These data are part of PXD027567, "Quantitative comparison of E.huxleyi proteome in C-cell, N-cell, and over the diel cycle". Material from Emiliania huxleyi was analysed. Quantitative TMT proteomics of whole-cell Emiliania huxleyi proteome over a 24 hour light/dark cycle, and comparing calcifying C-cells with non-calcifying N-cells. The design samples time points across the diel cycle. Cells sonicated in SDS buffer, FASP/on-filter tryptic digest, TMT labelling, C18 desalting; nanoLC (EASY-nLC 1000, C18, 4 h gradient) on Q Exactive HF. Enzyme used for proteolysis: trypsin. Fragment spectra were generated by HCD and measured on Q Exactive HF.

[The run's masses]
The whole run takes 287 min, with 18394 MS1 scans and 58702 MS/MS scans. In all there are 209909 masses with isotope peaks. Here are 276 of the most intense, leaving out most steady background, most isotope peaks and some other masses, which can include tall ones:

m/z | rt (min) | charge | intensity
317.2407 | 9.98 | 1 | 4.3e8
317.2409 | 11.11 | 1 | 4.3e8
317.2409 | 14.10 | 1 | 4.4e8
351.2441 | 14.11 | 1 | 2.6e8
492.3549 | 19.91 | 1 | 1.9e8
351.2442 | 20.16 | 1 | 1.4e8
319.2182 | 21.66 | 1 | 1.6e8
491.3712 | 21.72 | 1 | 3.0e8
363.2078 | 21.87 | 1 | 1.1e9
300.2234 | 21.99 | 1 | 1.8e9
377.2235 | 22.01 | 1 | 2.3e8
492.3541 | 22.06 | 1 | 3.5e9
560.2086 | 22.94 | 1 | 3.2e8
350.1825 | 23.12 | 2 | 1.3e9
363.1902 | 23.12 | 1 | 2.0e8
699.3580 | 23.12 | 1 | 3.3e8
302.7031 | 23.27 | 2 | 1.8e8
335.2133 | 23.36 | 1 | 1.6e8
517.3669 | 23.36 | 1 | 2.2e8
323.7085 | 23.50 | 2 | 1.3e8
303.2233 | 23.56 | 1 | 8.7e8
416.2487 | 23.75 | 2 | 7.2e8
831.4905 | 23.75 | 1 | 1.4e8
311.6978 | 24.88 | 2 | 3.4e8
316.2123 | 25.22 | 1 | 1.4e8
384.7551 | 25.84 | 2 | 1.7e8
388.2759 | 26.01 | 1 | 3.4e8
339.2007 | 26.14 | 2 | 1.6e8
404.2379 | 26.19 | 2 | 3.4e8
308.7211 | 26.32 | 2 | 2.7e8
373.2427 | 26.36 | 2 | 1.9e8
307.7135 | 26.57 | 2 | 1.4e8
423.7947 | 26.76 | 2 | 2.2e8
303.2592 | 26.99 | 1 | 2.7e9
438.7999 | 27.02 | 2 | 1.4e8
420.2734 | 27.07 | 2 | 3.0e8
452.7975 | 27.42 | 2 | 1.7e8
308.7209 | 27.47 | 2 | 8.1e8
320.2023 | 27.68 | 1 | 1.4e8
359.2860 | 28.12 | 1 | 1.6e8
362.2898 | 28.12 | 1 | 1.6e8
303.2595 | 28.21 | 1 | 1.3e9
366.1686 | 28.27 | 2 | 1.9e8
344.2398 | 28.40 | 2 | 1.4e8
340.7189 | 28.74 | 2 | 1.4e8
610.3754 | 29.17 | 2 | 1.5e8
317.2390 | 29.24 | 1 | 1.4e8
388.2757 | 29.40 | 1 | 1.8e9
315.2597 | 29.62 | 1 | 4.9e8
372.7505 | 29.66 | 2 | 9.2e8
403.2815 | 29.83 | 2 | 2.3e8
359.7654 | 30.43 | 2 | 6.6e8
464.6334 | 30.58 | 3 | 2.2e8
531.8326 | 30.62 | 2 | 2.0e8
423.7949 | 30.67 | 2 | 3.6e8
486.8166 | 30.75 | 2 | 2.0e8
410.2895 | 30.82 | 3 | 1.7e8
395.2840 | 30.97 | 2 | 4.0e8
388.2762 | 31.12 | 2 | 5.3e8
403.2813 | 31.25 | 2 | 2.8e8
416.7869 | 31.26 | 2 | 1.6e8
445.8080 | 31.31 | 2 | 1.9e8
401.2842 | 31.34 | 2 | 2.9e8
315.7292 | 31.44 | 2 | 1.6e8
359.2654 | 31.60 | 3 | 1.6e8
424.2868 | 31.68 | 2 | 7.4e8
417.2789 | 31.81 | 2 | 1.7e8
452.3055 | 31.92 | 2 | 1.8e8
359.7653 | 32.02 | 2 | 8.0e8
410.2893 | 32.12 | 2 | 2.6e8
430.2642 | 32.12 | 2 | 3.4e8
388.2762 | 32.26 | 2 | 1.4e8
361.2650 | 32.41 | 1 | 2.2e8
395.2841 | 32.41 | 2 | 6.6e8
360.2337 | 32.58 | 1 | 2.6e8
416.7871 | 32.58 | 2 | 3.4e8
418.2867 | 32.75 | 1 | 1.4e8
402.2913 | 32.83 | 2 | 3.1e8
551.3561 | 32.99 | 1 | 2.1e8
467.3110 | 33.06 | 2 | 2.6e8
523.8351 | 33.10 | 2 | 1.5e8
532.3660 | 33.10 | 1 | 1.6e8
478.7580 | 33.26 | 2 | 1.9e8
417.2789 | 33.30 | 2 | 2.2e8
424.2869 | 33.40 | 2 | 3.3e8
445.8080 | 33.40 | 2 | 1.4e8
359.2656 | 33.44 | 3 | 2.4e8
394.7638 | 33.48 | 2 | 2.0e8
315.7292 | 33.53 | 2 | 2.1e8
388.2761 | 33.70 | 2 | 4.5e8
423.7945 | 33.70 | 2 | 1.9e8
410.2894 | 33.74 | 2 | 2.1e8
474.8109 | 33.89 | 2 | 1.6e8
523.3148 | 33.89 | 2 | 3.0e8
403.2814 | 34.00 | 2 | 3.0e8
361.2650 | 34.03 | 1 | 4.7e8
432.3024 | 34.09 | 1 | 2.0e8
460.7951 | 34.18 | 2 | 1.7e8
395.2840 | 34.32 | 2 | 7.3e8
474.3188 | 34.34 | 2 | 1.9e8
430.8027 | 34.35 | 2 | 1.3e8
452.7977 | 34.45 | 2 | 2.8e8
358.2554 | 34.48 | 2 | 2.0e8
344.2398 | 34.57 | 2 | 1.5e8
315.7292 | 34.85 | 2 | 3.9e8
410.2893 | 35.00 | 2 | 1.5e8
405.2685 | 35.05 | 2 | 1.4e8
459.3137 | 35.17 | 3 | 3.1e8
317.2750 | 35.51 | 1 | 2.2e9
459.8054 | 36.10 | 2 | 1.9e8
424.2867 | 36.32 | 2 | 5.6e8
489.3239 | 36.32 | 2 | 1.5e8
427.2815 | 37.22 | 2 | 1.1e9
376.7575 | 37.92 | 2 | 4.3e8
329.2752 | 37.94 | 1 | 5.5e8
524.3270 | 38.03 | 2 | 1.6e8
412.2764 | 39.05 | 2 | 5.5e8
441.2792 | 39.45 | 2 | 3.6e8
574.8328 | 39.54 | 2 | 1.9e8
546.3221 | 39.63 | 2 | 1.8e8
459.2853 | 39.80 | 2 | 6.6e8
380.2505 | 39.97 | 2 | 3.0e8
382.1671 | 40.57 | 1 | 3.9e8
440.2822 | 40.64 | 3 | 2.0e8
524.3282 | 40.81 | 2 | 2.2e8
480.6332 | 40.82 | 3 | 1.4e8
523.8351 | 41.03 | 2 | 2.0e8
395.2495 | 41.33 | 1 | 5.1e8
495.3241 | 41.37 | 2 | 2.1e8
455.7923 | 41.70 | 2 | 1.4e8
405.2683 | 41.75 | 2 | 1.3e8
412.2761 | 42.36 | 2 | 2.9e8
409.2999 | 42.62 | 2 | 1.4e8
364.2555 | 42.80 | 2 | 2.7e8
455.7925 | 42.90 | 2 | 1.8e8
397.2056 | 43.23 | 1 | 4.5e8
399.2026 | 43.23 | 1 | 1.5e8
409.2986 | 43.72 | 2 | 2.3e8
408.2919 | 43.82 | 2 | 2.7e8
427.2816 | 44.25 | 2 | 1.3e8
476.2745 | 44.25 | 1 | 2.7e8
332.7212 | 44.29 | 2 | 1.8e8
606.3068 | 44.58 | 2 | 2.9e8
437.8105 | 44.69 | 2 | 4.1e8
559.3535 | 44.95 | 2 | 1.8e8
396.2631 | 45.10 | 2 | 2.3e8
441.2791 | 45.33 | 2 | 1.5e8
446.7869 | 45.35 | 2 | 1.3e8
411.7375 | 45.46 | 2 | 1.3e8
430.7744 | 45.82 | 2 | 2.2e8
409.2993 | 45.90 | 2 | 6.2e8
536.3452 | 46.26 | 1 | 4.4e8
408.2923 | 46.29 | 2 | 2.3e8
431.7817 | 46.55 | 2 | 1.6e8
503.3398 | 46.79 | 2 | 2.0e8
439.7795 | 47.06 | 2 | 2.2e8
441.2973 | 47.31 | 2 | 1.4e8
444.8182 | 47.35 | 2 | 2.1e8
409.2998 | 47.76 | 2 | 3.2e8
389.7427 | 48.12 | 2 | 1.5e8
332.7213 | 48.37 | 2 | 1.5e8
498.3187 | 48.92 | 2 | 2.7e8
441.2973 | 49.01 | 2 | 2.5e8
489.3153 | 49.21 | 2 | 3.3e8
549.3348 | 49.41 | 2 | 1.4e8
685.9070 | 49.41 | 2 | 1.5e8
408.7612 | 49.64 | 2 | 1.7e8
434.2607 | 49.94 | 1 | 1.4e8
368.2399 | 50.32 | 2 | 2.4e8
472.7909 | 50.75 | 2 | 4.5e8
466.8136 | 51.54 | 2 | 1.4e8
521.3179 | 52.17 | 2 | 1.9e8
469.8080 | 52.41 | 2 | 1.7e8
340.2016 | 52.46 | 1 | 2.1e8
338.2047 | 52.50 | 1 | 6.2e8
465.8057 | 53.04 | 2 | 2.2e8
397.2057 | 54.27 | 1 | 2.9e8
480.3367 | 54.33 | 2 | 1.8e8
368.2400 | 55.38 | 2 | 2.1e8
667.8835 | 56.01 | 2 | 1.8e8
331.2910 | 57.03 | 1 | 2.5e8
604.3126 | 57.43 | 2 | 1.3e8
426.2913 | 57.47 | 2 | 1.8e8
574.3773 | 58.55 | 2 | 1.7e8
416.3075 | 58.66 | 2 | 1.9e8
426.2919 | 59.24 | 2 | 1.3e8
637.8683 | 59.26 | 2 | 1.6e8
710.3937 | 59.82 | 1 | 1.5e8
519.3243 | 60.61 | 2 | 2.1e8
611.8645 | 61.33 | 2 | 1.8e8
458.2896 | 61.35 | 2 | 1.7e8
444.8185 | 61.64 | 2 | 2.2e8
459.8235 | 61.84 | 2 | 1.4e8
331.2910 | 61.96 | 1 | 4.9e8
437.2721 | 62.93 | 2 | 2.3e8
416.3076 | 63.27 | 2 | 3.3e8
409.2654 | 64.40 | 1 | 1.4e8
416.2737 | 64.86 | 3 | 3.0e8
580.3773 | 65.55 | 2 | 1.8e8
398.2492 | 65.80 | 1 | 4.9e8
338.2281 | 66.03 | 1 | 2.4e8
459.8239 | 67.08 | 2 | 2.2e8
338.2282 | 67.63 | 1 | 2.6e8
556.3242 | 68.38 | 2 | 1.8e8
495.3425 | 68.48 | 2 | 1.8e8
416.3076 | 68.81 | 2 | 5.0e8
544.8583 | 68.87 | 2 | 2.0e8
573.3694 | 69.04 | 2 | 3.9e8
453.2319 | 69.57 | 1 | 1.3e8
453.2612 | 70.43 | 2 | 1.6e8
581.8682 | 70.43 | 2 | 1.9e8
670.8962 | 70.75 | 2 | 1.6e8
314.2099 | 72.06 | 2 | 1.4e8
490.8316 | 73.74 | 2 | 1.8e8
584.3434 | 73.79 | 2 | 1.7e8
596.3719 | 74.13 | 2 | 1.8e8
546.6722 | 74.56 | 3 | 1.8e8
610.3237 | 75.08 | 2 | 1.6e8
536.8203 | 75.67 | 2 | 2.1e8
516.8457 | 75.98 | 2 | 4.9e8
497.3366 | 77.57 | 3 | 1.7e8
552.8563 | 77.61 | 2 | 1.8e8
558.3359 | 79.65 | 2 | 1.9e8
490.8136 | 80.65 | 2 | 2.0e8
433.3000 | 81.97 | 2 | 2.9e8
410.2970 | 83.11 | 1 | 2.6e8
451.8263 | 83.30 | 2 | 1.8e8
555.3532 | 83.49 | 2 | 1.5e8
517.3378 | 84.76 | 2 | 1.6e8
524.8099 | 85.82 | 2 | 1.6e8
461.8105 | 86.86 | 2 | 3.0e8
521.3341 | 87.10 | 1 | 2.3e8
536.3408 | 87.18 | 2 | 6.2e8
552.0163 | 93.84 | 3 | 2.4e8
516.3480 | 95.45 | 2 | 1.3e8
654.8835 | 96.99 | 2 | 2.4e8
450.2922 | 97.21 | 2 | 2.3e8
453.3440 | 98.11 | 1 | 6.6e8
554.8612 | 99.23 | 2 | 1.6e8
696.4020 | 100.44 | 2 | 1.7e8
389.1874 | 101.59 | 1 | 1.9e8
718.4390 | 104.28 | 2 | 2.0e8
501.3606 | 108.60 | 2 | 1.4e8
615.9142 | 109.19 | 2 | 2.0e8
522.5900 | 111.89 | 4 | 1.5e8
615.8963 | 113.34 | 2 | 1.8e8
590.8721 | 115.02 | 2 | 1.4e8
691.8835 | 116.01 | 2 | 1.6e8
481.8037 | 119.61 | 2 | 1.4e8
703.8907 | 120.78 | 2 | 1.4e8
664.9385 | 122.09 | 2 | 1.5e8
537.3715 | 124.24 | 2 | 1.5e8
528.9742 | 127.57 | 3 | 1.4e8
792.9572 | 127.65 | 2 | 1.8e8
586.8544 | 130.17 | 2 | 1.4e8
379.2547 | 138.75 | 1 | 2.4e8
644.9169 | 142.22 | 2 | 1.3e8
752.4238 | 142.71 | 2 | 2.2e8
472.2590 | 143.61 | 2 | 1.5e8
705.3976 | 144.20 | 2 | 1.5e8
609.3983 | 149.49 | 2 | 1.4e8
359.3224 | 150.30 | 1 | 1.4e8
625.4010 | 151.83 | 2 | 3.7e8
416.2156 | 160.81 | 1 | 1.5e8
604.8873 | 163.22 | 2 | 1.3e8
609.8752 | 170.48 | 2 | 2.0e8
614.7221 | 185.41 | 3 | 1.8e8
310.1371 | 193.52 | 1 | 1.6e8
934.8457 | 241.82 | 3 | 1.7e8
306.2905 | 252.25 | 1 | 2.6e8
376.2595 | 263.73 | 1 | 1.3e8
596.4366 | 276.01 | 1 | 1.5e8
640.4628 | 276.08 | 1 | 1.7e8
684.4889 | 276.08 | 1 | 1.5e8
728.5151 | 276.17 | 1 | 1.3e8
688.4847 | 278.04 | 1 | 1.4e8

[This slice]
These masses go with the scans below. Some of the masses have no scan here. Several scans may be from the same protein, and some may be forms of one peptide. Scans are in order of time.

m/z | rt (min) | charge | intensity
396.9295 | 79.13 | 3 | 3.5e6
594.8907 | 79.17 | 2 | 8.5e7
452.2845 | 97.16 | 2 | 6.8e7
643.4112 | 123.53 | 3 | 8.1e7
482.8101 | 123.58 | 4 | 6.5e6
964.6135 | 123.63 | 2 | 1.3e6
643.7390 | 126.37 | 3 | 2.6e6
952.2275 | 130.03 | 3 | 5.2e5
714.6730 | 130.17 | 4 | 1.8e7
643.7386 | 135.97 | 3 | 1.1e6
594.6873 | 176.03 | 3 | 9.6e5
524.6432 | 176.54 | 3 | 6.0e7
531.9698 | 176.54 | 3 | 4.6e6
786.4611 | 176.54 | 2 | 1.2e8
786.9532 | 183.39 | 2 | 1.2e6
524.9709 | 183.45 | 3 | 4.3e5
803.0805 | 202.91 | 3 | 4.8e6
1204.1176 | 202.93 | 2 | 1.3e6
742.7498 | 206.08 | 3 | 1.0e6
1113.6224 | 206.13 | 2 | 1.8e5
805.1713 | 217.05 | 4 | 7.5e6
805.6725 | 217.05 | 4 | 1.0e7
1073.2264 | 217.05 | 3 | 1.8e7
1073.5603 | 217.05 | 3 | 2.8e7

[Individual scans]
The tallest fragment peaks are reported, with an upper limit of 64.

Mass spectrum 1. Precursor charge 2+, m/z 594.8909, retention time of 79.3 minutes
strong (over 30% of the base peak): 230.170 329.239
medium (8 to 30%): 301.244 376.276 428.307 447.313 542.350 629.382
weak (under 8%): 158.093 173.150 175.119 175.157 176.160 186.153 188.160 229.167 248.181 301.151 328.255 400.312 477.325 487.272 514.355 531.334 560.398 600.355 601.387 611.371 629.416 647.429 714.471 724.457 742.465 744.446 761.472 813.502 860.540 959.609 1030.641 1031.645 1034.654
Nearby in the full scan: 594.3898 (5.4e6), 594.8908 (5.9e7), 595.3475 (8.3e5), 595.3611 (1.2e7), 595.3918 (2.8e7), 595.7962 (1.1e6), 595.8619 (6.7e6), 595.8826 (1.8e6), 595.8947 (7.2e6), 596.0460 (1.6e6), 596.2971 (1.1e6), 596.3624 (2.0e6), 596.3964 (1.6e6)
Fragment annotation:
- intact tag, 230.170
- int. VNS, 301.151
- a1, 301.244
- b1, 329.239
- y1, 376.276
- a2, 400.312
- b2, 428.307
- y2, 447.313
- a3, 514.355
- b3, 542.350
- y3, 560.398
- a4, 601.387
- b4-H2O, 611.371
- b4, 629.382
- y4-H2O, 629.416
- y4, 647.429
- a5, 714.471
- b5-H2O, 724.457
- b5, 742.465
- y5-NH3, 744.446
- y5, 761.472
- b6, 813.502
- y6, 860.540
Top hit: (tmt)-VVNSLAK(tmt), probability 0.99
From: ATP synthase subunit alpha, chloroplastic (atpA, Q4G397)

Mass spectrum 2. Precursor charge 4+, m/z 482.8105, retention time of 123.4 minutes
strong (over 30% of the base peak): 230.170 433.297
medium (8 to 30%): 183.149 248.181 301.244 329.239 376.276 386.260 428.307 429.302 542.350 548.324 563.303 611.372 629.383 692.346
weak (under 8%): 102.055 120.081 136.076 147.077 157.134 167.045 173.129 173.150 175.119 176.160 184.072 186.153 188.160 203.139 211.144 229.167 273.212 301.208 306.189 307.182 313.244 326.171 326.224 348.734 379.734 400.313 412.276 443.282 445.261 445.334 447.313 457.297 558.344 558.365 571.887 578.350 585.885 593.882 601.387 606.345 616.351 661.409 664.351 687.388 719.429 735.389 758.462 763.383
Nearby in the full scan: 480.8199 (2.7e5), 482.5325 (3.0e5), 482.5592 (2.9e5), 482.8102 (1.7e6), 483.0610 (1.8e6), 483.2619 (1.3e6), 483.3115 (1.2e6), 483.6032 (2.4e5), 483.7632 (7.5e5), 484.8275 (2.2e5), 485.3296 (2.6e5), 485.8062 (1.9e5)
Relative to scan 1, this peptide measures about 739.45 Da heavier. Recurring here: scan 1's b1, b2, b3, b4 and y1.
Fragment annotation:
- intact tag, 230.170
- a1, 301.244
- int. PID, 326.171
- b1, 329.239
- y1, 376.276
- y5++, 379.734
- a2, 400.313
- b2, 428.307
- y2, 433.297
- b3, 542.350
- y3, 548.324
- y6++, 558.365
- b7++, 585.885
- y7++, 593.882
- a4, 601.387
- b4-H2O, 611.372
- b4, 629.383
- y4, 661.409
- y5, 758.462
Top hit: (tmt)-VVNSLAK(tmt)PIDGK(tmt), probability 0.99
From: ATP synthase subunit alpha, chloroplastic (atpA, Q4G397)

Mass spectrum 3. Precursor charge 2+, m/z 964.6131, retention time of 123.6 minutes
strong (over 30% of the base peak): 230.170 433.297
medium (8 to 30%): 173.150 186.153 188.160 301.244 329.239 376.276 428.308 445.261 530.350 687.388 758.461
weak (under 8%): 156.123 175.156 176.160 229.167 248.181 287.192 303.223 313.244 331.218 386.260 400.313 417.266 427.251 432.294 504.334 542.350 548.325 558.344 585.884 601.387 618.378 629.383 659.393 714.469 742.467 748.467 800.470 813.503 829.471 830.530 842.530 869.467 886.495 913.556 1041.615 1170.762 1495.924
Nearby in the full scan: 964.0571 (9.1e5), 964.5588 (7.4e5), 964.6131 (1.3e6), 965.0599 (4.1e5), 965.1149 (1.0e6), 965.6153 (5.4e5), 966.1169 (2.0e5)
The same neutral mass as scan 2, at another charge and at about the same time. Recurring here: scan 2's b2, b3, b4, b7++, y1, y2, y3 and y5.
Fragment annotation:
- intact tag, 230.170
- a1, 301.244
- b1, 329.239
- y1, 376.276
- a2, 400.313
- b2, 428.308
- y2, 433.297
- b3, 542.350
- y3, 548.325
- b7++, 585.884
- a4, 601.387
- b4, 629.383
- a5, 714.469
- b5, 742.467
- b10++, 748.467
- y5, 758.461
- b6, 813.503
- b7, 1170.762
- b10, 1495.924
Top hit: (tmt)-VVNSLAK(tmt)PIDGK(tmt), probability 0.99
From: ATP synthase subunit alpha, chloroplastic (atpA, Q4G397)
Another precursor seems to contribute: (tmt)-TNIEILQGPNNQK(tmt) (2+, m/z 964.06): b2 445.261, y2 504.334, b3 558.344, y3 618.378, b4 687.388, b5 800.470, y5 829.471, y6 886.495, b6 913.556, b7 1041.615

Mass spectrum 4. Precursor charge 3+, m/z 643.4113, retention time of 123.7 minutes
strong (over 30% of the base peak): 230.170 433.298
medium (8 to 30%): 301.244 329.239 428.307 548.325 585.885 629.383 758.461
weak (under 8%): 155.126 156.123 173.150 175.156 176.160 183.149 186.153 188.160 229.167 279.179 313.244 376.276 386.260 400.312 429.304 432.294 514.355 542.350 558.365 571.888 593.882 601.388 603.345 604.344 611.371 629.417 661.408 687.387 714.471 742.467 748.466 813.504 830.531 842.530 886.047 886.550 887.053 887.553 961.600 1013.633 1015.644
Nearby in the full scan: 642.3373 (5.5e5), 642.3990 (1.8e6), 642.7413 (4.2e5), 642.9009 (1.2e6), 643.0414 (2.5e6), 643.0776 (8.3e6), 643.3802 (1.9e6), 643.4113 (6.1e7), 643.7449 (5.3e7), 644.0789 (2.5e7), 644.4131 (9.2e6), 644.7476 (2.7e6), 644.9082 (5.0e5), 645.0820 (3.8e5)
Same neutral mass as scan 3, at another charge and at about the same time. Shared peaks include scan 3's b5, b6, b7++, b10++, y1, y2, y3 and y5.
Fragment annotation:
- intact tag, 230.170
- a1, 301.244
- b1, 329.239
- y1, 376.276
- a2, 400.312
- b2, 428.307
- int. AK(tmt), 429.304
- y2, 433.298
- a3, 514.355
- b3, 542.350
- y3, 548.325
- y6++, 558.365
- b7++, 585.885
- y7++, 593.882
- a4, 601.388
- b4-H2O, 611.371
- b4, 629.383
- int. SLAK(tmt), 629.417
- y4, 661.408
- a5, 714.471
- b5, 742.467
- b10++, 748.466
- y5, 758.461
- b6, 813.504
Top hit: (tmt)-VVNSLAK(tmt)PIDGK(tmt), probability 0.99
From: ATP synthase subunit alpha, chloroplastic (atpA, Q4G397)

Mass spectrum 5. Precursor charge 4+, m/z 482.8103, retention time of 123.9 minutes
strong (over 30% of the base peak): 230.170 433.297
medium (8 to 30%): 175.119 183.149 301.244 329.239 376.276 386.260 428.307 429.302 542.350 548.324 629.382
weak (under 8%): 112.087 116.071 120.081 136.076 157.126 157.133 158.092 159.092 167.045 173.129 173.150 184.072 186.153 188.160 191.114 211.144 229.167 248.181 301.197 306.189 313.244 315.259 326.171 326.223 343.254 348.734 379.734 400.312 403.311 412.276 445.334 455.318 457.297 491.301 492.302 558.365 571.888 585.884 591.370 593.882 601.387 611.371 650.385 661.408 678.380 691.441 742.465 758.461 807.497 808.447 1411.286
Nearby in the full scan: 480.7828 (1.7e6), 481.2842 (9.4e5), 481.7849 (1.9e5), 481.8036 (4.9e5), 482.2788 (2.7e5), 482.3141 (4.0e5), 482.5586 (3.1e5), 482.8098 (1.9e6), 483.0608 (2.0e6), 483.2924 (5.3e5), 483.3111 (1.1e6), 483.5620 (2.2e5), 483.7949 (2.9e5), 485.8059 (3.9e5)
Same neutral mass as scan 4, at another charge and at about the same time. Recurring here: scan 4's b7++, y1, y2, y3, y4, y5, y6++ and y7++.
Fragment annotation:
- intact tag, 230.170
- a1, 301.244
- int. PID, 326.171
- b1, 329.239
- y1, 376.276
- y5++, 379.734
- a2, 400.312
- b2, 428.307
- y2, 433.297
- b3, 542.350
- y3, 548.324
- y6++, 558.365
- b7++, 585.884
- y7++, 593.882
- a4, 601.387
- b4-H2O, 611.371
- b4, 629.382
- y4, 661.408
- b5, 742.465
- y5, 758.461
Top hit: (tmt)-VVNSLAK(tmt)PIDGK(tmt), probability 0.99
From: ATP synthase subunit alpha, chloroplastic (atpA, Q4G397)

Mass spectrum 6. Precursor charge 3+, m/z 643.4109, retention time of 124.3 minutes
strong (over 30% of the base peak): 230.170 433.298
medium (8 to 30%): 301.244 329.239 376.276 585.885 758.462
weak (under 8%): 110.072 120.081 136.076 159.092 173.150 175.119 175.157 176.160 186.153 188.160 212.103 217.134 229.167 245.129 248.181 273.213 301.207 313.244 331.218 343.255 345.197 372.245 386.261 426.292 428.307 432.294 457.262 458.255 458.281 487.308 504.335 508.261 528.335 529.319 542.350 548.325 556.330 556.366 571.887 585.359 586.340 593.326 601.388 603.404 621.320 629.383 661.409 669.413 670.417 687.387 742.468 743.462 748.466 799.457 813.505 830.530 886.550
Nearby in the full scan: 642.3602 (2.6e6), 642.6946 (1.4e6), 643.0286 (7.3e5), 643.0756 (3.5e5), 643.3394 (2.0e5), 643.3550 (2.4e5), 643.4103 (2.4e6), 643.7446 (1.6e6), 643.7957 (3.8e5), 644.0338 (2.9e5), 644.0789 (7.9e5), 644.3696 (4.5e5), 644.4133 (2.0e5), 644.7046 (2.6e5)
Same neutral mass as scan 3, in a different charge state. The peaks in common include that scan's b5, b6, b7++, b10++, y1, y2, y3 and y5.
Fragment annotation:
- intact tag, 230.170
- a1, 301.244
- b1, 329.239
- y1, 376.276
- b2, 428.307
- y2, 433.298
- b3, 542.350
- y3, 548.325
- b7++, 585.885
- a4, 601.388
- b4, 629.383
- y4, 661.409
- b5, 742.468
- b10++, 748.466
- y5, 758.462
- b6, 813.505
Top hit: (tmt)-VVNSLAK(tmt)PIDGK(tmt), probability 0.99
From: ATP synthase subunit alpha, chloroplastic (atpA, Q4G397)

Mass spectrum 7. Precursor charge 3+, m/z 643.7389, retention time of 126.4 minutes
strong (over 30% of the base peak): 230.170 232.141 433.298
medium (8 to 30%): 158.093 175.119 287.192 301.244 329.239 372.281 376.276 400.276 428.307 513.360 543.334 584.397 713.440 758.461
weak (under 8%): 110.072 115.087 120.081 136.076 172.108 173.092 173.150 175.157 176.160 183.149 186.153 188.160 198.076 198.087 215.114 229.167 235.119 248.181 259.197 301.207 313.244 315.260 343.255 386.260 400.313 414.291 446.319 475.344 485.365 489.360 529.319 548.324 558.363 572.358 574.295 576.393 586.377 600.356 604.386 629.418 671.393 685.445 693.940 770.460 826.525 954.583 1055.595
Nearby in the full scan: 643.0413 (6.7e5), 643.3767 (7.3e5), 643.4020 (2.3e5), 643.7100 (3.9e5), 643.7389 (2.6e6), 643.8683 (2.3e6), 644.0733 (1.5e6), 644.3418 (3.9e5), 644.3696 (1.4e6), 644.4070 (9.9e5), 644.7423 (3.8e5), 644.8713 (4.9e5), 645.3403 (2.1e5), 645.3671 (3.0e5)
Against scan 2, this peptide measures about 0.98 Da heavier. Recurring here: scan 2's b1, b2, y1, y2, y3, y5 and y6++. Shifted by that mass, divided by the ion's charge: that scan's b3 to 543.334, b7++ to 586.377.
Fragment annotation:
- intact tag, 230.170
- a1, 301.244
- b1, 329.239
- y1, 376.276
- a2, 400.313
- b2, 428.307
- y2, 433.298
- b3, 543.334
- y3, 548.324
- y6++, 558.363
- b7++, 586.377
- int. SLAK(tmt), 629.418
- y9++, 693.940
- y5, 758.461
Top hit: (tmt)-VVN(deam)SLAK(tmt)PIDGK(tmt), probability 0.99
From: ATP synthase subunit alpha, chloroplastic (atpA, Q4G397)

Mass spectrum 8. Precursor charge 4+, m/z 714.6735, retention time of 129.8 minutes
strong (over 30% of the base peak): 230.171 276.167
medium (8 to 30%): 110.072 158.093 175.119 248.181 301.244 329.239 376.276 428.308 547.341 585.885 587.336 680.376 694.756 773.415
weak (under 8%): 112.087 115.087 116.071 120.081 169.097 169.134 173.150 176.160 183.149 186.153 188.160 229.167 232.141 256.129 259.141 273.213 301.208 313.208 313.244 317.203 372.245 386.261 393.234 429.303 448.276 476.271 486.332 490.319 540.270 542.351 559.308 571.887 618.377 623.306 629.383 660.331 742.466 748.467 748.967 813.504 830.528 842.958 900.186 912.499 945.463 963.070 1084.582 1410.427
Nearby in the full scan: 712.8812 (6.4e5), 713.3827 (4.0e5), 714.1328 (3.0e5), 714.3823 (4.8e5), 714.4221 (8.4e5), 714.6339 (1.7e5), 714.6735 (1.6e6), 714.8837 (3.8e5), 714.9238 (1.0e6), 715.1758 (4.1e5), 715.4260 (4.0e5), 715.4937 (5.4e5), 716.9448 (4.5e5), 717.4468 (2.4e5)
Fragment annotation:
- imm R-NH3, 112.087
- y1-NH3, 158.093
- int. PA, 169.097
- y1, 175.119
- intact tag, 230.171
- int. PAS, 256.129
- y2-NH3, 259.141
- y2, 276.167
- a1, 301.244
- b1, 329.239
- b2, 428.308
- int. AK(tmt), 429.303
- b3, 542.351
- b7++, 585.885
- int. DGK(tmt)G, 587.336
- b4, 629.383
- y6, 660.331
- y11++, 680.376
- b14+++, 694.756
- b5, 742.466
- b10++, 748.467
- b10++ M+1, 748.967
- y7, 773.415
- b6, 813.504
- y14++, 842.958
- y9, 945.463
Top hit: (tmt)-VVNSLAK(tmt)PIDGK(tmt)GDIPASETR isolated at M+1, probability 0.99
From: ATP synthase subunit alpha, chloroplastic (atpA, Q4G397)

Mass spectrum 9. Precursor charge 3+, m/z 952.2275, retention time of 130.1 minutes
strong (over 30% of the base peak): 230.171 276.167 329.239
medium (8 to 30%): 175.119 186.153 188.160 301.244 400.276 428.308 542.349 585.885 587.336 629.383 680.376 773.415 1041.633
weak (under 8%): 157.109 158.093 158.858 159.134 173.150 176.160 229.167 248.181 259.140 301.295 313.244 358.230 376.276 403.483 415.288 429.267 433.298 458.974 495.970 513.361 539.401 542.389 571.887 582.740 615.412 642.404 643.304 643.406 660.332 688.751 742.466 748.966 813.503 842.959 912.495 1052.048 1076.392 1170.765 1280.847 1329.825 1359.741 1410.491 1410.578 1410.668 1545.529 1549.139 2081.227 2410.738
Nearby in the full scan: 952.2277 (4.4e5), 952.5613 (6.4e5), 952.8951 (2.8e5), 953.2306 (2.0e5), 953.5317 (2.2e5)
Compared with scan 2, the neutral mass is about 926.45 Da heavier. The peaks in common include scan 2's b1, b2, b3, b4 and b7++. Shifted by that mass, divided by the ion's charge: that scan's y2 to 1359.741 (y11 here), y5++ to 842.959 (y14++ here).
Fragment annotation:
- y1-H2O, 157.109
- y1-NH3, 158.093
- y1, 175.119
- intact tag, 230.171
- y2-NH3, 259.140
- y2, 276.167
- a1, 301.244
- b1, 329.239
- int. GK(tmt), 415.288
- b2, 428.308
- b3, 542.349
- int. LAK(tmt), 542.389
- b7++, 585.885
- int. DGK(tmt)G, 587.336
- b4, 629.383
- y6-NH3, 643.304
- y6, 660.332
- y11++, 680.376
- b5, 742.466
- y7, 773.415
- b6, 813.503
- y14++, 842.959
- b14++, 1041.633
- b7, 1170.765
- y11, 1359.741
Top hit: (tmt)-VVNSLAK(tmt)PIDGK(tmt)GDIPASETR, probability 0.99
From: ATP synthase subunit alpha, chloroplastic (atpA, Q4G397)

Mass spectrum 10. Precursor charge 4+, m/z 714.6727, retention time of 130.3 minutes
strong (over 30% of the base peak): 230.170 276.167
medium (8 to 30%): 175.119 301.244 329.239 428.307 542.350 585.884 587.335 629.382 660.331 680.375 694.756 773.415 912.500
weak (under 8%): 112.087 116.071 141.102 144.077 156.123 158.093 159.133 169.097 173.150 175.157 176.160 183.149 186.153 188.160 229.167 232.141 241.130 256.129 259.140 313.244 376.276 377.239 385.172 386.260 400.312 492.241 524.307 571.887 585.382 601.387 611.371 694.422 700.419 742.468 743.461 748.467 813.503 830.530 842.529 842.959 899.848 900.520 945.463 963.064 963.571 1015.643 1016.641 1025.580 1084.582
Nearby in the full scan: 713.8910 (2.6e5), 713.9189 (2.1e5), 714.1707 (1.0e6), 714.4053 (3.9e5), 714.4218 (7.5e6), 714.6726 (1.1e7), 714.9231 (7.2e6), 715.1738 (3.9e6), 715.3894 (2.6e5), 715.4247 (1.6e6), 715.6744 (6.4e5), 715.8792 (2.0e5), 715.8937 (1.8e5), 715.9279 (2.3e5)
Fragment annotation:
- imm R-NH3, 112.087
- int. PA-CO, 141.102
- y1-NH3, 158.093
- int. PA, 169.097
- y1, 175.119
- intact tag, 230.170
- int. PAS, 256.129
- y2-NH3, 259.140
- y2, 276.167
- a1, 301.244
- b1, 329.239
- int. PASE, 385.172
- a2, 400.312
- b2, 428.307
- y4, 492.241
- b3, 542.350
- b7++, 585.884
- int. DGK(tmt)G, 587.335
- a4, 601.387
- b4-H2O, 611.371
- b4, 629.382
- y6, 660.331
- y11++, 680.375
- b14+++, 694.756
- b5, 742.468
- b10++, 748.467
- y7, 773.415
- b6, 813.503
- y14++, 842.959
- y9, 945.463
Top hit: (tmt)-VVNSLAK(tmt)PIDGK(tmt)GDIPASETR isolated at M+1, probability 0.99
From: ATP synthase subunit alpha, chloroplastic (atpA, Q4G397)

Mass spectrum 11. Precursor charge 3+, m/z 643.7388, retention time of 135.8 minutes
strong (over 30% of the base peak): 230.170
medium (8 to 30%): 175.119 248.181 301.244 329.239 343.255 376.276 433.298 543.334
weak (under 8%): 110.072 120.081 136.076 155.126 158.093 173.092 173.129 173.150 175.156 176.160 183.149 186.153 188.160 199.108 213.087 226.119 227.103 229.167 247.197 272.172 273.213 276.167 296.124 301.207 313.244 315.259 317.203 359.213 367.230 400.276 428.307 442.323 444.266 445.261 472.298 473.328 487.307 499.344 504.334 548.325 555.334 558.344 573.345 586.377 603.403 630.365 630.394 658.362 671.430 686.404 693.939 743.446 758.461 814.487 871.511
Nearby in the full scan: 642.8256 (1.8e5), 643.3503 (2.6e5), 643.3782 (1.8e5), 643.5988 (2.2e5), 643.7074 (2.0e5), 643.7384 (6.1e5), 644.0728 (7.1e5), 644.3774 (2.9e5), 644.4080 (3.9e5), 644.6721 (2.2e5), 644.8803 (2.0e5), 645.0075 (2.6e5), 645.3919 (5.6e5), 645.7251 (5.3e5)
The same precursor as scan 7, but 9 min later. The peaks in common include scan 7's b2, b3, b7++, y1, y2, y3, y5 and y9++.
Fragment annotation:
- intact tag, 230.170
- a1, 301.244
- b1, 329.239
- y1, 376.276
- b2, 428.307
- y2, 433.298
- b3, 543.334
- y3, 548.325
- b7++, 586.377
- b4, 630.365
- y9++, 693.939
- b5, 743.446
- y5, 758.461
- b6, 814.487
Top hit: (tmt)-VVN(deam)SLAK(tmt)PIDGK(tmt), probability 0.99
From: ATP synthase subunit alpha, chloroplastic (atpA, Q4G397)

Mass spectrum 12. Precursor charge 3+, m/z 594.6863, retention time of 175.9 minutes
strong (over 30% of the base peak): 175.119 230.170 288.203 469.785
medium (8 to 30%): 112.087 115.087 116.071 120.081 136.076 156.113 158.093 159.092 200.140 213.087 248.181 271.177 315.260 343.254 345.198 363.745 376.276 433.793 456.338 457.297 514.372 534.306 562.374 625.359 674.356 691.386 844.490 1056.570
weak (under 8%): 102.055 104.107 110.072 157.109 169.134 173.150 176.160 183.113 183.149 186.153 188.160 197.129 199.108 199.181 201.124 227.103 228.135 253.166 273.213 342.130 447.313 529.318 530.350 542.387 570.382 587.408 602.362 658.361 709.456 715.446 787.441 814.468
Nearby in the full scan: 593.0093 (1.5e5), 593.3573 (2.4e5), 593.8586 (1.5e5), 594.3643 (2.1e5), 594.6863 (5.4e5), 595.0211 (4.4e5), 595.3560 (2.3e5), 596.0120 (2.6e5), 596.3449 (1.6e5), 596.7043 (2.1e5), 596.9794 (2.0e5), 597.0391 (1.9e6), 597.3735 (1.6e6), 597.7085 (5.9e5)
Fragment annotation:
- imm E, 102.055
- imm R-NH3, 112.087
- y1-H2O, 157.109
- y1-NH3, 158.093
- y1, 175.119
- int. IS-H2O, 183.113
- int. NI-CO, 200.140
- int. IS, 201.124
- int. PD, 213.087
- int. NI, 228.135
- intact tag, 230.170
- y2-NH3, 271.177
- y2, 288.203
- a1, 315.260
- int. PDE, 342.130
- b1, 343.254
- b4++, 363.745
- b2, 457.297
- b6++, 469.785
- b7++, 534.306
- a3, 542.387
- b3, 570.382
- y5, 602.362
- b9-H2O++, 625.359
- b10++, 691.386
- b4-NH3, 709.456
- y6, 715.446
- y7, 844.490
- y9, 1056.570
Top hit: (tmt)-INIRPDEISNIIR, probability 0.99
From: ATP synthase subunit alpha, chloroplastic (atpA, Q4G397)

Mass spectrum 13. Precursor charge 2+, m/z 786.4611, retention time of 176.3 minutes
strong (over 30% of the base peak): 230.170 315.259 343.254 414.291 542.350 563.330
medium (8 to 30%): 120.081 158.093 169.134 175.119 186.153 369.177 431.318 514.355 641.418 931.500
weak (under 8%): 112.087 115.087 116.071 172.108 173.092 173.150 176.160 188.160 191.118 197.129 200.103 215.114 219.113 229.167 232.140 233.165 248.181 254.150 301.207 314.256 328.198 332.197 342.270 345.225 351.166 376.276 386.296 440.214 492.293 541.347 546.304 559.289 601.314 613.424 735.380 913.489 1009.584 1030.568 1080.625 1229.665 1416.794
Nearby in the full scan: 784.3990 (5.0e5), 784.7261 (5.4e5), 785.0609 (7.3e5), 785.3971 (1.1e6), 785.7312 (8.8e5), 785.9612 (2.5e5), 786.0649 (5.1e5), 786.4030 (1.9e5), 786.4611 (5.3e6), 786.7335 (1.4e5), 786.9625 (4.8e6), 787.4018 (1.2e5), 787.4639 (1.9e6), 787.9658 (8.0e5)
Fragment annotation:
- imm R-NH3, 112.087
- imm F, 120.081
- y1-NH3, 158.093
- int. VP-CO, 169.134
- int. AQ-CO, 172.108
- y1, 175.119
- int. AF-CO, 191.118
- int. VP, 197.129
- int. AQ, 200.103
- y2-NH3, 215.114
- int. AF, 219.113
- intact tag, 230.170
- y2, 232.140
- int. PVG, 254.150
- a1, 315.259
- y3-NH3, 328.198
- int. AFL, 332.197
- b1, 343.254
- y3, 345.225
- int. PVGD, 369.177
- a2, 386.296
- b2, 414.291
- int. PVGDA, 440.214
- y4, 492.293
- a3, 514.355
- b3, 542.350
- y5-NH3, 546.304
- y5, 563.330
- a4, 613.424
- b4, 641.418
- y7, 735.380
- y9-H2O, 913.489
- y9, 931.500
- b8, 1009.584
- y10, 1030.568
- b9, 1080.625
- y12, 1229.665
Top hit: (tmt)-IAQVPVGDAFLGR, probability 0.99
From: ATP synthase subunit alpha, chloroplastic (atpA, Q4G397)

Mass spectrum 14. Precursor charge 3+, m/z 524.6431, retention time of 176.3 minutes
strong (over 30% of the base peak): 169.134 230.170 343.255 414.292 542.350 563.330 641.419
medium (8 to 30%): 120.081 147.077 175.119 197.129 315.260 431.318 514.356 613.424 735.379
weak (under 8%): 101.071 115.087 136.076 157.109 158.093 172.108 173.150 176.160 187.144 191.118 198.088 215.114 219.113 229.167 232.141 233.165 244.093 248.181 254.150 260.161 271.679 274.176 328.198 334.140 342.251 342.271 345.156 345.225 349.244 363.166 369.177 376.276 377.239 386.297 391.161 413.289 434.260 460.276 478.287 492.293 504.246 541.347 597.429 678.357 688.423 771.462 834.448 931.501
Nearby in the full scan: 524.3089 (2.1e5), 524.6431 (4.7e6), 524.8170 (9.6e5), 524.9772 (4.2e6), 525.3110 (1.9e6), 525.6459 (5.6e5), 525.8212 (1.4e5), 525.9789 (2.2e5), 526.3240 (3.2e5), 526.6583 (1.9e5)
The same neutral mass as scan 13, at another charge and at about the same time. Recurring here: that scan's b4, y1, y2, y3, y4, y5, y7 and y9.
Fragment annotation:
- imm Q, 101.071
- imm F, 120.081
- y1-H2O, 157.109
- y1-NH3, 158.093
- int. VP-CO, 169.134
- y1, 175.119
- int. AF-CO, 191.118
- int. VP, 197.129
- y2-NH3, 215.114
- int. AF, 219.113
- intact tag, 230.170
- y2, 232.141
- int. GDA, 244.093
- int. PVG, 254.150
- a1, 315.260
- y3-NH3, 328.198
- int. DAF, 334.140
- b1, 343.255
- y3, 345.225
- int. PVGD, 369.177
- a2, 386.297
- int. GDAF, 391.161
- b2, 414.292
- y4, 492.293
- a3, 514.356
- b3, 542.350
- y5, 563.330
- a4, 613.424
- b4, 641.419
- y6, 678.357
- y7, 735.379
- y8, 834.448
- y9, 931.501
Top hit: (tmt)-IAQVPVGDAFLGR, probability 0.99
From: ATP synthase subunit alpha, chloroplastic (atpA, Q4G397)

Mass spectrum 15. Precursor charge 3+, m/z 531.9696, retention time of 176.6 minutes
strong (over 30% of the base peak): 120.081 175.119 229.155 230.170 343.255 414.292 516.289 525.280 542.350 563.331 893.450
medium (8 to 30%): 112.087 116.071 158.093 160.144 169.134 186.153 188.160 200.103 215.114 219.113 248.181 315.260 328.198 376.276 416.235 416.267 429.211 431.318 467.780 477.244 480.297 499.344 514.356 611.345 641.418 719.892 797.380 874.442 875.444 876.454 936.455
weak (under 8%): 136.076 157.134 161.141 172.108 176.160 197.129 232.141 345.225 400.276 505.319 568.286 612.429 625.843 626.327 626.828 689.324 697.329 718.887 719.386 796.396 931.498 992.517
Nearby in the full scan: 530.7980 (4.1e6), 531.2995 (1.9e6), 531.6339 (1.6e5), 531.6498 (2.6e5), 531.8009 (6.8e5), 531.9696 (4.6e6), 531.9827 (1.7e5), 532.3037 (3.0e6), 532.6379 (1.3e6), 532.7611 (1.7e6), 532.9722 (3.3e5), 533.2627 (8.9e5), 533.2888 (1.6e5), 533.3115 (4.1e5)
Relative to scan 13, the neutral mass is about 21.98 Da heavier. The peaks in common include scan 13's b1, b2, b3, b4, y1, y2, y3 and y5.
Fragment annotation:
- imm R-NH3, 112.087
- imm F, 120.081
- y1-NH3, 158.093
- y1, 175.119
- y2-NH3, 215.114
- intact tag, 230.170
- y2, 232.141
- a1, 315.260
- y3-NH3, 328.198
- b1, 343.255
- y3, 345.225
- b2, 414.292
- y9++, 477.244
- a3, 514.356
- b3, 542.350
- y5, 563.331
- y12++, 626.327
- y12++ M+1, 626.828
- b4, 641.418
- y9-NH3, 936.455
Top hit: (tmt)-IAQVPVGDAFLGR + a sodium ion in place of a proton (+21.982 Da) (site open), probability 0.90
From: ATP synthase subunit alpha, chloroplastic (atpA, Q4G397)

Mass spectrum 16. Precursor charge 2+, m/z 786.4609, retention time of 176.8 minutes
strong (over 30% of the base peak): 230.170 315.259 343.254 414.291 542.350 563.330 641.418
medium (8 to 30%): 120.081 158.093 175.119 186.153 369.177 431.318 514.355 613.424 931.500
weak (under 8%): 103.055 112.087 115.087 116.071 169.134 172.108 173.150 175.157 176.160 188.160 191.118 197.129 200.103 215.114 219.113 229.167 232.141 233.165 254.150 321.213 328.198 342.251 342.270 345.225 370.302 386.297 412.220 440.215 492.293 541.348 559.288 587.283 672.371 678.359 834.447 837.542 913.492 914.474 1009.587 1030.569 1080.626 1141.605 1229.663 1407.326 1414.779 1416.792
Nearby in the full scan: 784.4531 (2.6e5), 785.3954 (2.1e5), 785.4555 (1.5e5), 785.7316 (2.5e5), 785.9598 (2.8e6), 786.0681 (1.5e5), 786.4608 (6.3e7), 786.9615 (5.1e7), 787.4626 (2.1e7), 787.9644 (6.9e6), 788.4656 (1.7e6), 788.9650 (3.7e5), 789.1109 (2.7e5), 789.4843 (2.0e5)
Same neutral mass as scan 14, at another charge and at about the same time. The peaks in common include that scan's y1, y2, y3, y4, y5, y6, y8 and y9.
Fragment annotation:
- imm R-NH3, 112.087
- imm F, 120.081
- y1-NH3, 158.093
- int. VP-CO, 169.134
- int. AQ-CO, 172.108
- y1, 175.119
- int. AF-CO, 191.118
- int. VP, 197.129
- int. AQ, 200.103
- y2-NH3, 215.114
- int. AF, 219.113
- intact tag, 230.170
- y2, 232.141
- int. PVG, 254.150
- a1, 315.259
- y3-NH3, 328.198
- b1, 343.254
- y3, 345.225
- int. PVGD, 369.177
- a2, 386.297
- b2, 414.291
- int. PVGDA, 440.215
- y4, 492.293
- a3, 514.355
- b3, 542.350
- y5, 563.330
- int. PVGDAF, 587.283
- a4, 613.424
- b4, 641.418
- y6, 678.359
- y8, 834.447
- b6, 837.542
- y9-H2O, 913.492
- y9-NH3, 914.474
- y9, 931.500
- b8, 1009.587
- y10, 1030.569
- b9, 1080.626
- y11-NH3, 1141.605
- y12, 1229.663
Top hit: (tmt)-IAQVPVGDAFLGR, probability 0.99
From: ATP synthase subunit alpha, chloroplastic (atpA, Q4G397)

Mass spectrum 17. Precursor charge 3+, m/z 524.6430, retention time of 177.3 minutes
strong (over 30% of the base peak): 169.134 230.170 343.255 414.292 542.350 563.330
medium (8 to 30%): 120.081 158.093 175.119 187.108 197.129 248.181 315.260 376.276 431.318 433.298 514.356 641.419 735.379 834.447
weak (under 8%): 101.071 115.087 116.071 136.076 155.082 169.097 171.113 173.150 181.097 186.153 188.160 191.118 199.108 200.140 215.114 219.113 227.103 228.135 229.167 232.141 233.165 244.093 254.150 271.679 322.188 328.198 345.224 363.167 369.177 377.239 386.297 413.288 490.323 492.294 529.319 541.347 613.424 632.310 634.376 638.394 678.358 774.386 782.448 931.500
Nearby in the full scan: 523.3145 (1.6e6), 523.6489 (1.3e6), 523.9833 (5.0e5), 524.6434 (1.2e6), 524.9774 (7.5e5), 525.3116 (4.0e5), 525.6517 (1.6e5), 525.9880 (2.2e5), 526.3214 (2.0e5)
Same neutral mass as scan 16, at another charge. Recurring here: that scan's y1, y2, y3, y4, y5, y6, y8 and y9.
Fragment annotation:
- imm Q, 101.071
- imm F, 120.081
- y1-NH3, 158.093
- int. VP-CO, 169.134
- int. LG, 171.113
- y1, 175.119
- int. AF-CO, 191.118
- int. VP, 197.129
- int. QV-CO, 200.140
- y2-NH3, 215.114
- int. AF, 219.113
- int. QV, 228.135
- intact tag, 230.170
- y2, 232.141
- int. GDA, 244.093
- int. PVG, 254.150
- a1, 315.260
- y3-NH3, 328.198
- b1, 343.255
- y3, 345.224
- int. PVGD, 369.177
- a2, 386.297
- b2, 414.292
- y4, 492.294
- a3, 514.356
- b3, 542.350
- y5, 563.330
- a4, 613.424
- b4, 641.419
- y6, 678.358
- y7, 735.379
- y8, 834.447
- y9, 931.500
Top hit: (tmt)-IAQVPVGDAFLGR, probability 0.99
From: ATP synthase subunit alpha, chloroplastic (atpA, Q4G397)

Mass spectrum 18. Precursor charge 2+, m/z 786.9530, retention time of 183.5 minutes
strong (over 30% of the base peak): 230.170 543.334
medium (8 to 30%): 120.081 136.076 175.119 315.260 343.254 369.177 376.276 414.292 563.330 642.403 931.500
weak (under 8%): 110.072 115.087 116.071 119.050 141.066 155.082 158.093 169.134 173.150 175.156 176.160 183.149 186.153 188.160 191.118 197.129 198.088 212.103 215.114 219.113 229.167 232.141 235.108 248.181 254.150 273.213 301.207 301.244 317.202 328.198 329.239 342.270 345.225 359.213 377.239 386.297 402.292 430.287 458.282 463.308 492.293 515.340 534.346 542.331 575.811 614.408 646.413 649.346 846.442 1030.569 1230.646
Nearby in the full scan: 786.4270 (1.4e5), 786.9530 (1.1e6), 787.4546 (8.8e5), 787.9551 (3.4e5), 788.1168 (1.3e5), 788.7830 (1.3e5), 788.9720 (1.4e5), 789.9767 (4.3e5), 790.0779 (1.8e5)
Compared with scan 13, this peptide measures about 0.98 Da heavier. Recurring here: scan 13's b2, y1, y2, y3, y4, y5, y9 and y10. Moved by the same mass: that scan's b3 to 543.334, b4 to 642.403, y12 to 1230.646.
Fragment annotation:
- imm F, 120.081
- y1-NH3, 158.093
- int. VP-CO, 169.134
- y1, 175.119
- int. AF-CO, 191.118
- int. VP, 197.129
- y2-NH3, 215.114
- int. AF, 219.113
- intact tag, 230.170
- y2, 232.141
- int. PVG, 254.150
- a1, 315.260
- y3-NH3, 328.198
- b1, 343.254
- y3, 345.225
- int. PVGD, 369.177
- a2, 386.297
- b2, 414.292
- y4, 492.293
- a3, 515.340
- b3, 543.334
- y5, 563.330
- a4, 614.408
- b4, 642.403
- y9, 931.500
- y10, 1030.569
- y12, 1230.646
Top hit: (tmt)-IAQ(deam)VPVGDAFLGR, probability 0.99
From: ATP synthase subunit alpha, chloroplastic (atpA, Q4G397)

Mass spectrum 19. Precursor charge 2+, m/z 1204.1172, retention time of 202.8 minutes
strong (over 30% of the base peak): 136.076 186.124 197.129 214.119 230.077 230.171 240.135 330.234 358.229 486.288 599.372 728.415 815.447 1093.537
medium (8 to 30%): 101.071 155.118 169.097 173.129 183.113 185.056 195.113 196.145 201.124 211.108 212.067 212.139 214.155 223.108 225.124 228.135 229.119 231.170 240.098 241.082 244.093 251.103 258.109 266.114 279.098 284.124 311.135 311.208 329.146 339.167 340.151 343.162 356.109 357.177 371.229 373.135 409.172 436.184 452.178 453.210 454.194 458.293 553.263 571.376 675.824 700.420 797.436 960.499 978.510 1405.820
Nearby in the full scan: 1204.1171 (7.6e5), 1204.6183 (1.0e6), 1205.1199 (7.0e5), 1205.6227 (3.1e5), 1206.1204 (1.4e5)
Fragment annotation:
- imm Q, 101.071
- imm Y, 136.076
- intact tag, 230.171
- y2, 231.170
- int. DNV, 329.146
- a1, 330.234
- int. QEV-H2O, 339.167
- int. IDN, 343.162
- int. QEV, 357.177
- b1, 358.229
- y4-H2O, 371.229
- int. DQE, 373.135
- a2, 458.293
- b2, 486.288
- a3, 571.376
- b3, 599.372
- a4, 700.420
- b4, 728.415
- b5-H2O, 797.436
- b5, 815.447
- b6-H2O, 960.499
- b6, 978.510
- b7, 1093.537
Top hit: (tmt)-QQIESYDQEVQIDNVGTVL, probability 0.90
From: ATP synthase subunit alpha, chloroplastic (atpA, Q4G397)

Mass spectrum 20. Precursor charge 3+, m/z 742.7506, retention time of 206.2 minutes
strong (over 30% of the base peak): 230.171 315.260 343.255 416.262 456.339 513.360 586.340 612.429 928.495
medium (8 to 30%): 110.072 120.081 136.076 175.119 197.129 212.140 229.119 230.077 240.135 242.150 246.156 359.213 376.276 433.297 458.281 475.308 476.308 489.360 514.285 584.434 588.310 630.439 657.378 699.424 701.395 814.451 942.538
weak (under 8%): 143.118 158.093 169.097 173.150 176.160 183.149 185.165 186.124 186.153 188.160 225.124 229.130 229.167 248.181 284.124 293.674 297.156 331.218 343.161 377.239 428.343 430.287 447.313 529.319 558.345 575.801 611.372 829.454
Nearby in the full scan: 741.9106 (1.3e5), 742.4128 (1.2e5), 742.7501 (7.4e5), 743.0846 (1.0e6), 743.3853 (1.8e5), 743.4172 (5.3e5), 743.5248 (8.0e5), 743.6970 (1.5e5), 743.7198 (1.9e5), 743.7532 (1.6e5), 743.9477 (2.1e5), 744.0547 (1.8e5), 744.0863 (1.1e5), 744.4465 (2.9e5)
Fragment annotation:
- y1-NH3, 158.093
- y1, 175.119
- y2-NH3, 229.130
- int. GDG, 230.077
- intact tag, 230.171
- int. GIA, 242.150
- y2, 246.156
- a1, 331.218
- int. IDN, 343.161
- b1, 359.213
- y4, 416.262
- a2, 430.287
- b2, 458.281
- a3, 558.345
- b3, 586.340
- y6, 588.310
- b4, 699.424
- y7, 701.395
- b5, 814.451
- y8, 829.454
- b6, 928.495
- y9, 942.538
Top hit: (tmt)-EVQIDNVGTVLQIGDGIAR, probability 0.99
From: ATP synthase subunit alpha, chloroplastic (atpA, Q4G397)

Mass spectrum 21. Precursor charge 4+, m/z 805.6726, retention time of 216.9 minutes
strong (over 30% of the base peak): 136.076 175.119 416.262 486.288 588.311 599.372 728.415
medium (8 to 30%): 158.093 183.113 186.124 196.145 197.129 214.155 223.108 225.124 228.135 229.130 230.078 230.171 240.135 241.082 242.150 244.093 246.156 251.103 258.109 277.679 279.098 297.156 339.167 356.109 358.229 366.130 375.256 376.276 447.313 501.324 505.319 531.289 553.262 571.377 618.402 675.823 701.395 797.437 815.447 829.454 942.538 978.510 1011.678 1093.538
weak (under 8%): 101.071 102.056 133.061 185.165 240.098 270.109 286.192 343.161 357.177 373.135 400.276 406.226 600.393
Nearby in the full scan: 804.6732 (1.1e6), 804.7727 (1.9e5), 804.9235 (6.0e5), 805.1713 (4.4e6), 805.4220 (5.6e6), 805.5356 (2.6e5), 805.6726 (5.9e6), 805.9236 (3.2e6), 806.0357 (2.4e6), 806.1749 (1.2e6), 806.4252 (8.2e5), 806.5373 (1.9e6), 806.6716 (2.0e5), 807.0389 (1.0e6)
Fragment annotation:
- imm Q, 101.071
- imm E, 102.056
- imm Y, 136.076
- y1-NH3, 158.093
- y1, 175.119
- int. QI-CO, 214.155
- int. SY-CO, 223.108
- int. VQ, 228.135
- y2-NH3, 229.130
- int. DN, 230.078
- intact tag, 230.171
- int. QE-H2O, 240.098
- int. QI, 242.150
- int. DQ, 244.093
- y2, 246.156
- int. SY, 251.103
- int. QE, 258.109
- int. YD, 279.098
- int. QEV-H2O, 339.167
- int. IDN, 343.161
- int. QEV, 357.177
- b1, 358.229
- int. SYD, 366.130
- int. DQE, 373.135
- y8-H2O++, 406.226
- y4, 416.262
- b2, 486.288
- y5, 531.289
- a3, 571.377
- y6, 588.311
- b3, 599.372
- y7, 701.395
- b4, 728.415
- b5-H2O, 797.437
- b5, 815.447
- y8, 829.454
- y9, 942.538
- b6, 978.510
- b7, 1093.538
Top hit: (tmt)-QQIESYDQEVQIDNVGTVLQIGDGIAR isolated at M+2, probability 0.98
From: ATP synthase subunit alpha, chloroplastic (atpA, Q4G397)

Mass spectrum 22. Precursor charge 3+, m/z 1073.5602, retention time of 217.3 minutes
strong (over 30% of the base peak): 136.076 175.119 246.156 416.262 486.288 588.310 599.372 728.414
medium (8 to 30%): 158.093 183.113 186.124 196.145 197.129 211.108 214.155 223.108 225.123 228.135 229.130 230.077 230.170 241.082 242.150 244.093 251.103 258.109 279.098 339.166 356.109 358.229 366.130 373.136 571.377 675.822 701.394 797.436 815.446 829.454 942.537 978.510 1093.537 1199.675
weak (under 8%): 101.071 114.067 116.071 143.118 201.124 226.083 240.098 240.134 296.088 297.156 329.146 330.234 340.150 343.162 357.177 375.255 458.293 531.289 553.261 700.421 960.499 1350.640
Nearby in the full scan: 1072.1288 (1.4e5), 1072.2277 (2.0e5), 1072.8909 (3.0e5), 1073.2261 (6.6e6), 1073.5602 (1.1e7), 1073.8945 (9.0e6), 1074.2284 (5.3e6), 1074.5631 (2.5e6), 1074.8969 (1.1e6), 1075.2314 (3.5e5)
Fragment annotation:
- imm Q, 101.071
- imm Y, 136.076
- y1-NH3, 158.093
- y1, 175.119
- int. TV-H2O, 183.113
- int. TV, 201.124
- int. QI-CO, 214.155
- int. SY-CO, 223.108
- int. VQ, 228.135
- y2-NH3, 229.130
- int. DN, 230.077
- intact tag, 230.170
- int. QE-H2O, 240.098
- int. QI, 242.150
- int. DQ, 244.093
- y2, 246.156
- int. SY, 251.103
- int. QE, 258.109
- int. YD, 279.098
- int. DNV, 329.146
- a1, 330.234
- int. QEV-H2O, 339.166
- int. IDN, 343.162
- int. QEV, 357.177
- b1, 358.229
- int. SYD, 366.130
- int. DQE, 373.136
- y4, 416.262
- a2, 458.293
- b2, 486.288
- y5, 531.289
- a3, 571.377
- y6, 588.310
- b3, 599.372
- a4, 700.421
- y7, 701.394
- b4, 728.414
- b5-H2O, 797.436
- b5, 815.446
- y8, 829.454
- y9, 942.537
- b6-H2O, 960.499
- b6, 978.510
- b7, 1093.537
- y12, 1199.675
- b9, 1350.640
Top hit: (tmt)-QQIESYDQEVQIDNVGTVLQIGDGIAR isolated at M+1, probability 0.99
From: ATP synthase subunit alpha, chloroplastic (atpA, Q4G397)

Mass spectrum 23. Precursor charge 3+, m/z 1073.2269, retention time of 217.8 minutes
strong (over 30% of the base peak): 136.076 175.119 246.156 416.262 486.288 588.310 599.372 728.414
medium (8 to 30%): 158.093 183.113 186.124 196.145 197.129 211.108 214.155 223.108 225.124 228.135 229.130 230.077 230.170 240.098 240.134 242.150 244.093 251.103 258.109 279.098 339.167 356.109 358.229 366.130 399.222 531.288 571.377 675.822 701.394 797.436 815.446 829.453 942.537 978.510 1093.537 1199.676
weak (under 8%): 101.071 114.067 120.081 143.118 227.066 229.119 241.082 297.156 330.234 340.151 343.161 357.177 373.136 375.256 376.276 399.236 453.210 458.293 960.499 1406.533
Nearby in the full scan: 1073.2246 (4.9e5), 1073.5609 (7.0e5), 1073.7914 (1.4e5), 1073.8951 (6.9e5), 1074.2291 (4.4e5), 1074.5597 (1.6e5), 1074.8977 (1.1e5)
Relative to scan 19, the neutral mass is about 810.44 Da heavier. Recurring here: scan 19's b1, b2, b3, b4, b5, b6 and b7.
Fragment annotation:
- imm Q, 101.071
- imm Y, 136.076
- y1-NH3, 158.093
- y1, 175.119
- int. EV-H2O, 211.108
- int. QI-CO, 214.155
- int. SY-CO, 223.108
- int. VQ, 228.135
- int. EV, 229.119
- y2-NH3, 229.130
- int. DN, 230.077
- intact tag, 230.170
- int. QE-H2O, 240.098
- int. QI, 242.150
- int. DQ, 244.093
- y2, 246.156
- int. SY, 251.103
- int. QE, 258.109
- int. YD, 279.098
- a1, 330.234
- int. QEV-H2O, 339.167
- int. IDN, 343.161
- int. QEV, 357.177
- b1, 358.229
- int. SYD, 366.130
- int. DQE, 373.136
- y4-NH3, 399.236
- y4, 416.262
- a2, 458.293
- b2, 486.288
- y5, 531.288
- a3, 571.377
- y6, 588.310
- b3, 599.372
- y7, 701.394
- b4, 728.414
- b5-H2O, 797.436
- b5, 815.446
- y8, 829.453
- y9, 942.537
- b6-H2O, 960.499
- b6, 978.510
- b7, 1093.537
- y12, 1199.676
Top hit: (tmt)-QQIESYDQEVQIDNVGTVLQIGDGIAR, probability 0.99
From: ATP synthase subunit alpha, chloroplastic (atpA, Q4G397)

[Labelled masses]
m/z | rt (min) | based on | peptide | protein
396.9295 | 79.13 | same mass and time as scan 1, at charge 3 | (tmt)-VVNSLAK(tmt) | atpA
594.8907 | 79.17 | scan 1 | (tmt)-VVNSLAK(tmt) | atpA
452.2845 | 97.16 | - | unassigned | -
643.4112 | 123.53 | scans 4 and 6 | (tmt)-VVNSLAK(tmt)PIDGK(tmt) | atpA
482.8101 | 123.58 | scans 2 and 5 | (tmt)-VVNSLAK(tmt)PIDGK(tmt) | atpA
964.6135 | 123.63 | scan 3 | (tmt)-VVNSLAK(tmt)PIDGK(tmt) | atpA
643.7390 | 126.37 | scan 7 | (tmt)-VVN(deam)SLAK(tmt)PIDGK(tmt) | atpA
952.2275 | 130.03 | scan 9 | (tmt)-VVNSLAK(tmt)PIDGK(tmt)GDIPASETR | atpA
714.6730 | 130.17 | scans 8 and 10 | (tmt)-VVNSLAK(tmt)PIDGK(tmt)GDIPASETR isolated at M+1 | atpA
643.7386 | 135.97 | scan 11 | (tmt)-VVN(deam)SLAK(tmt)PIDGK(tmt) | atpA
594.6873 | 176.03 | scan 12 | (tmt)-INIRPDEISNIIR | atpA
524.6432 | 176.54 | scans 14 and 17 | (tmt)-IAQVPVGDAFLGR | atpA
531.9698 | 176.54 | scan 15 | (tmt)-IAQVPVGDAFLGR plus a sodium ion in place of a proton (+21.982 Da), site not determined | atpA
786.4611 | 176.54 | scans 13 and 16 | (tmt)-IAQVPVGDAFLGR | atpA
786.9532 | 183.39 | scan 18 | (tmt)-IAQ(deam)VPVGDAFLGR | atpA
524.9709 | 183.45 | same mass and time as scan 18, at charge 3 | (tmt)-IAQ(deam)VPVGDAFLGR | atpA
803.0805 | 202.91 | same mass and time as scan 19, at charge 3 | (tmt)-QQIESYDQEVQIDNVGTVL | atpA
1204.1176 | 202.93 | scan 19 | (tmt)-QQIESYDQEVQIDNVGTVL | atpA
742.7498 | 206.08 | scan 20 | (tmt)-EVQIDNVGTVLQIGDGIAR | atpA
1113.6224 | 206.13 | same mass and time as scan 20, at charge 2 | (tmt)-EVQIDNVGTVLQIGDGIAR | atpA
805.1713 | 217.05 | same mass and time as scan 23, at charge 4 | (tmt)-QQIESYDQEVQIDNVGTVLQIGDGIAR | atpA
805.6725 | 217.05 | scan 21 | (tmt)-QQIESYDQEVQIDNVGTVLQIGDGIAR isolated at M+2 | atpA
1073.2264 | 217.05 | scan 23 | (tmt)-QQIESYDQEVQIDNVGTVLQIGDGIAR | atpA
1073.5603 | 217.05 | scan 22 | (tmt)-QQIESYDQEVQIDNVGTVLQIGDGIAR isolated at M+1 | atpA

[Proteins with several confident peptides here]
- Scans 1, 2, 3, 4, 5, 6, 7, 8, 9, 10, 11, 12, 13, 14, 15, 16, 17, 18, 19, 20, 21, 22 and 23: 8 peptides of ATP synthase subunit alpha, chloroplastic (atpA, Q4G397). These scans cover residues 2-41 and 95-128 of its 499 residues.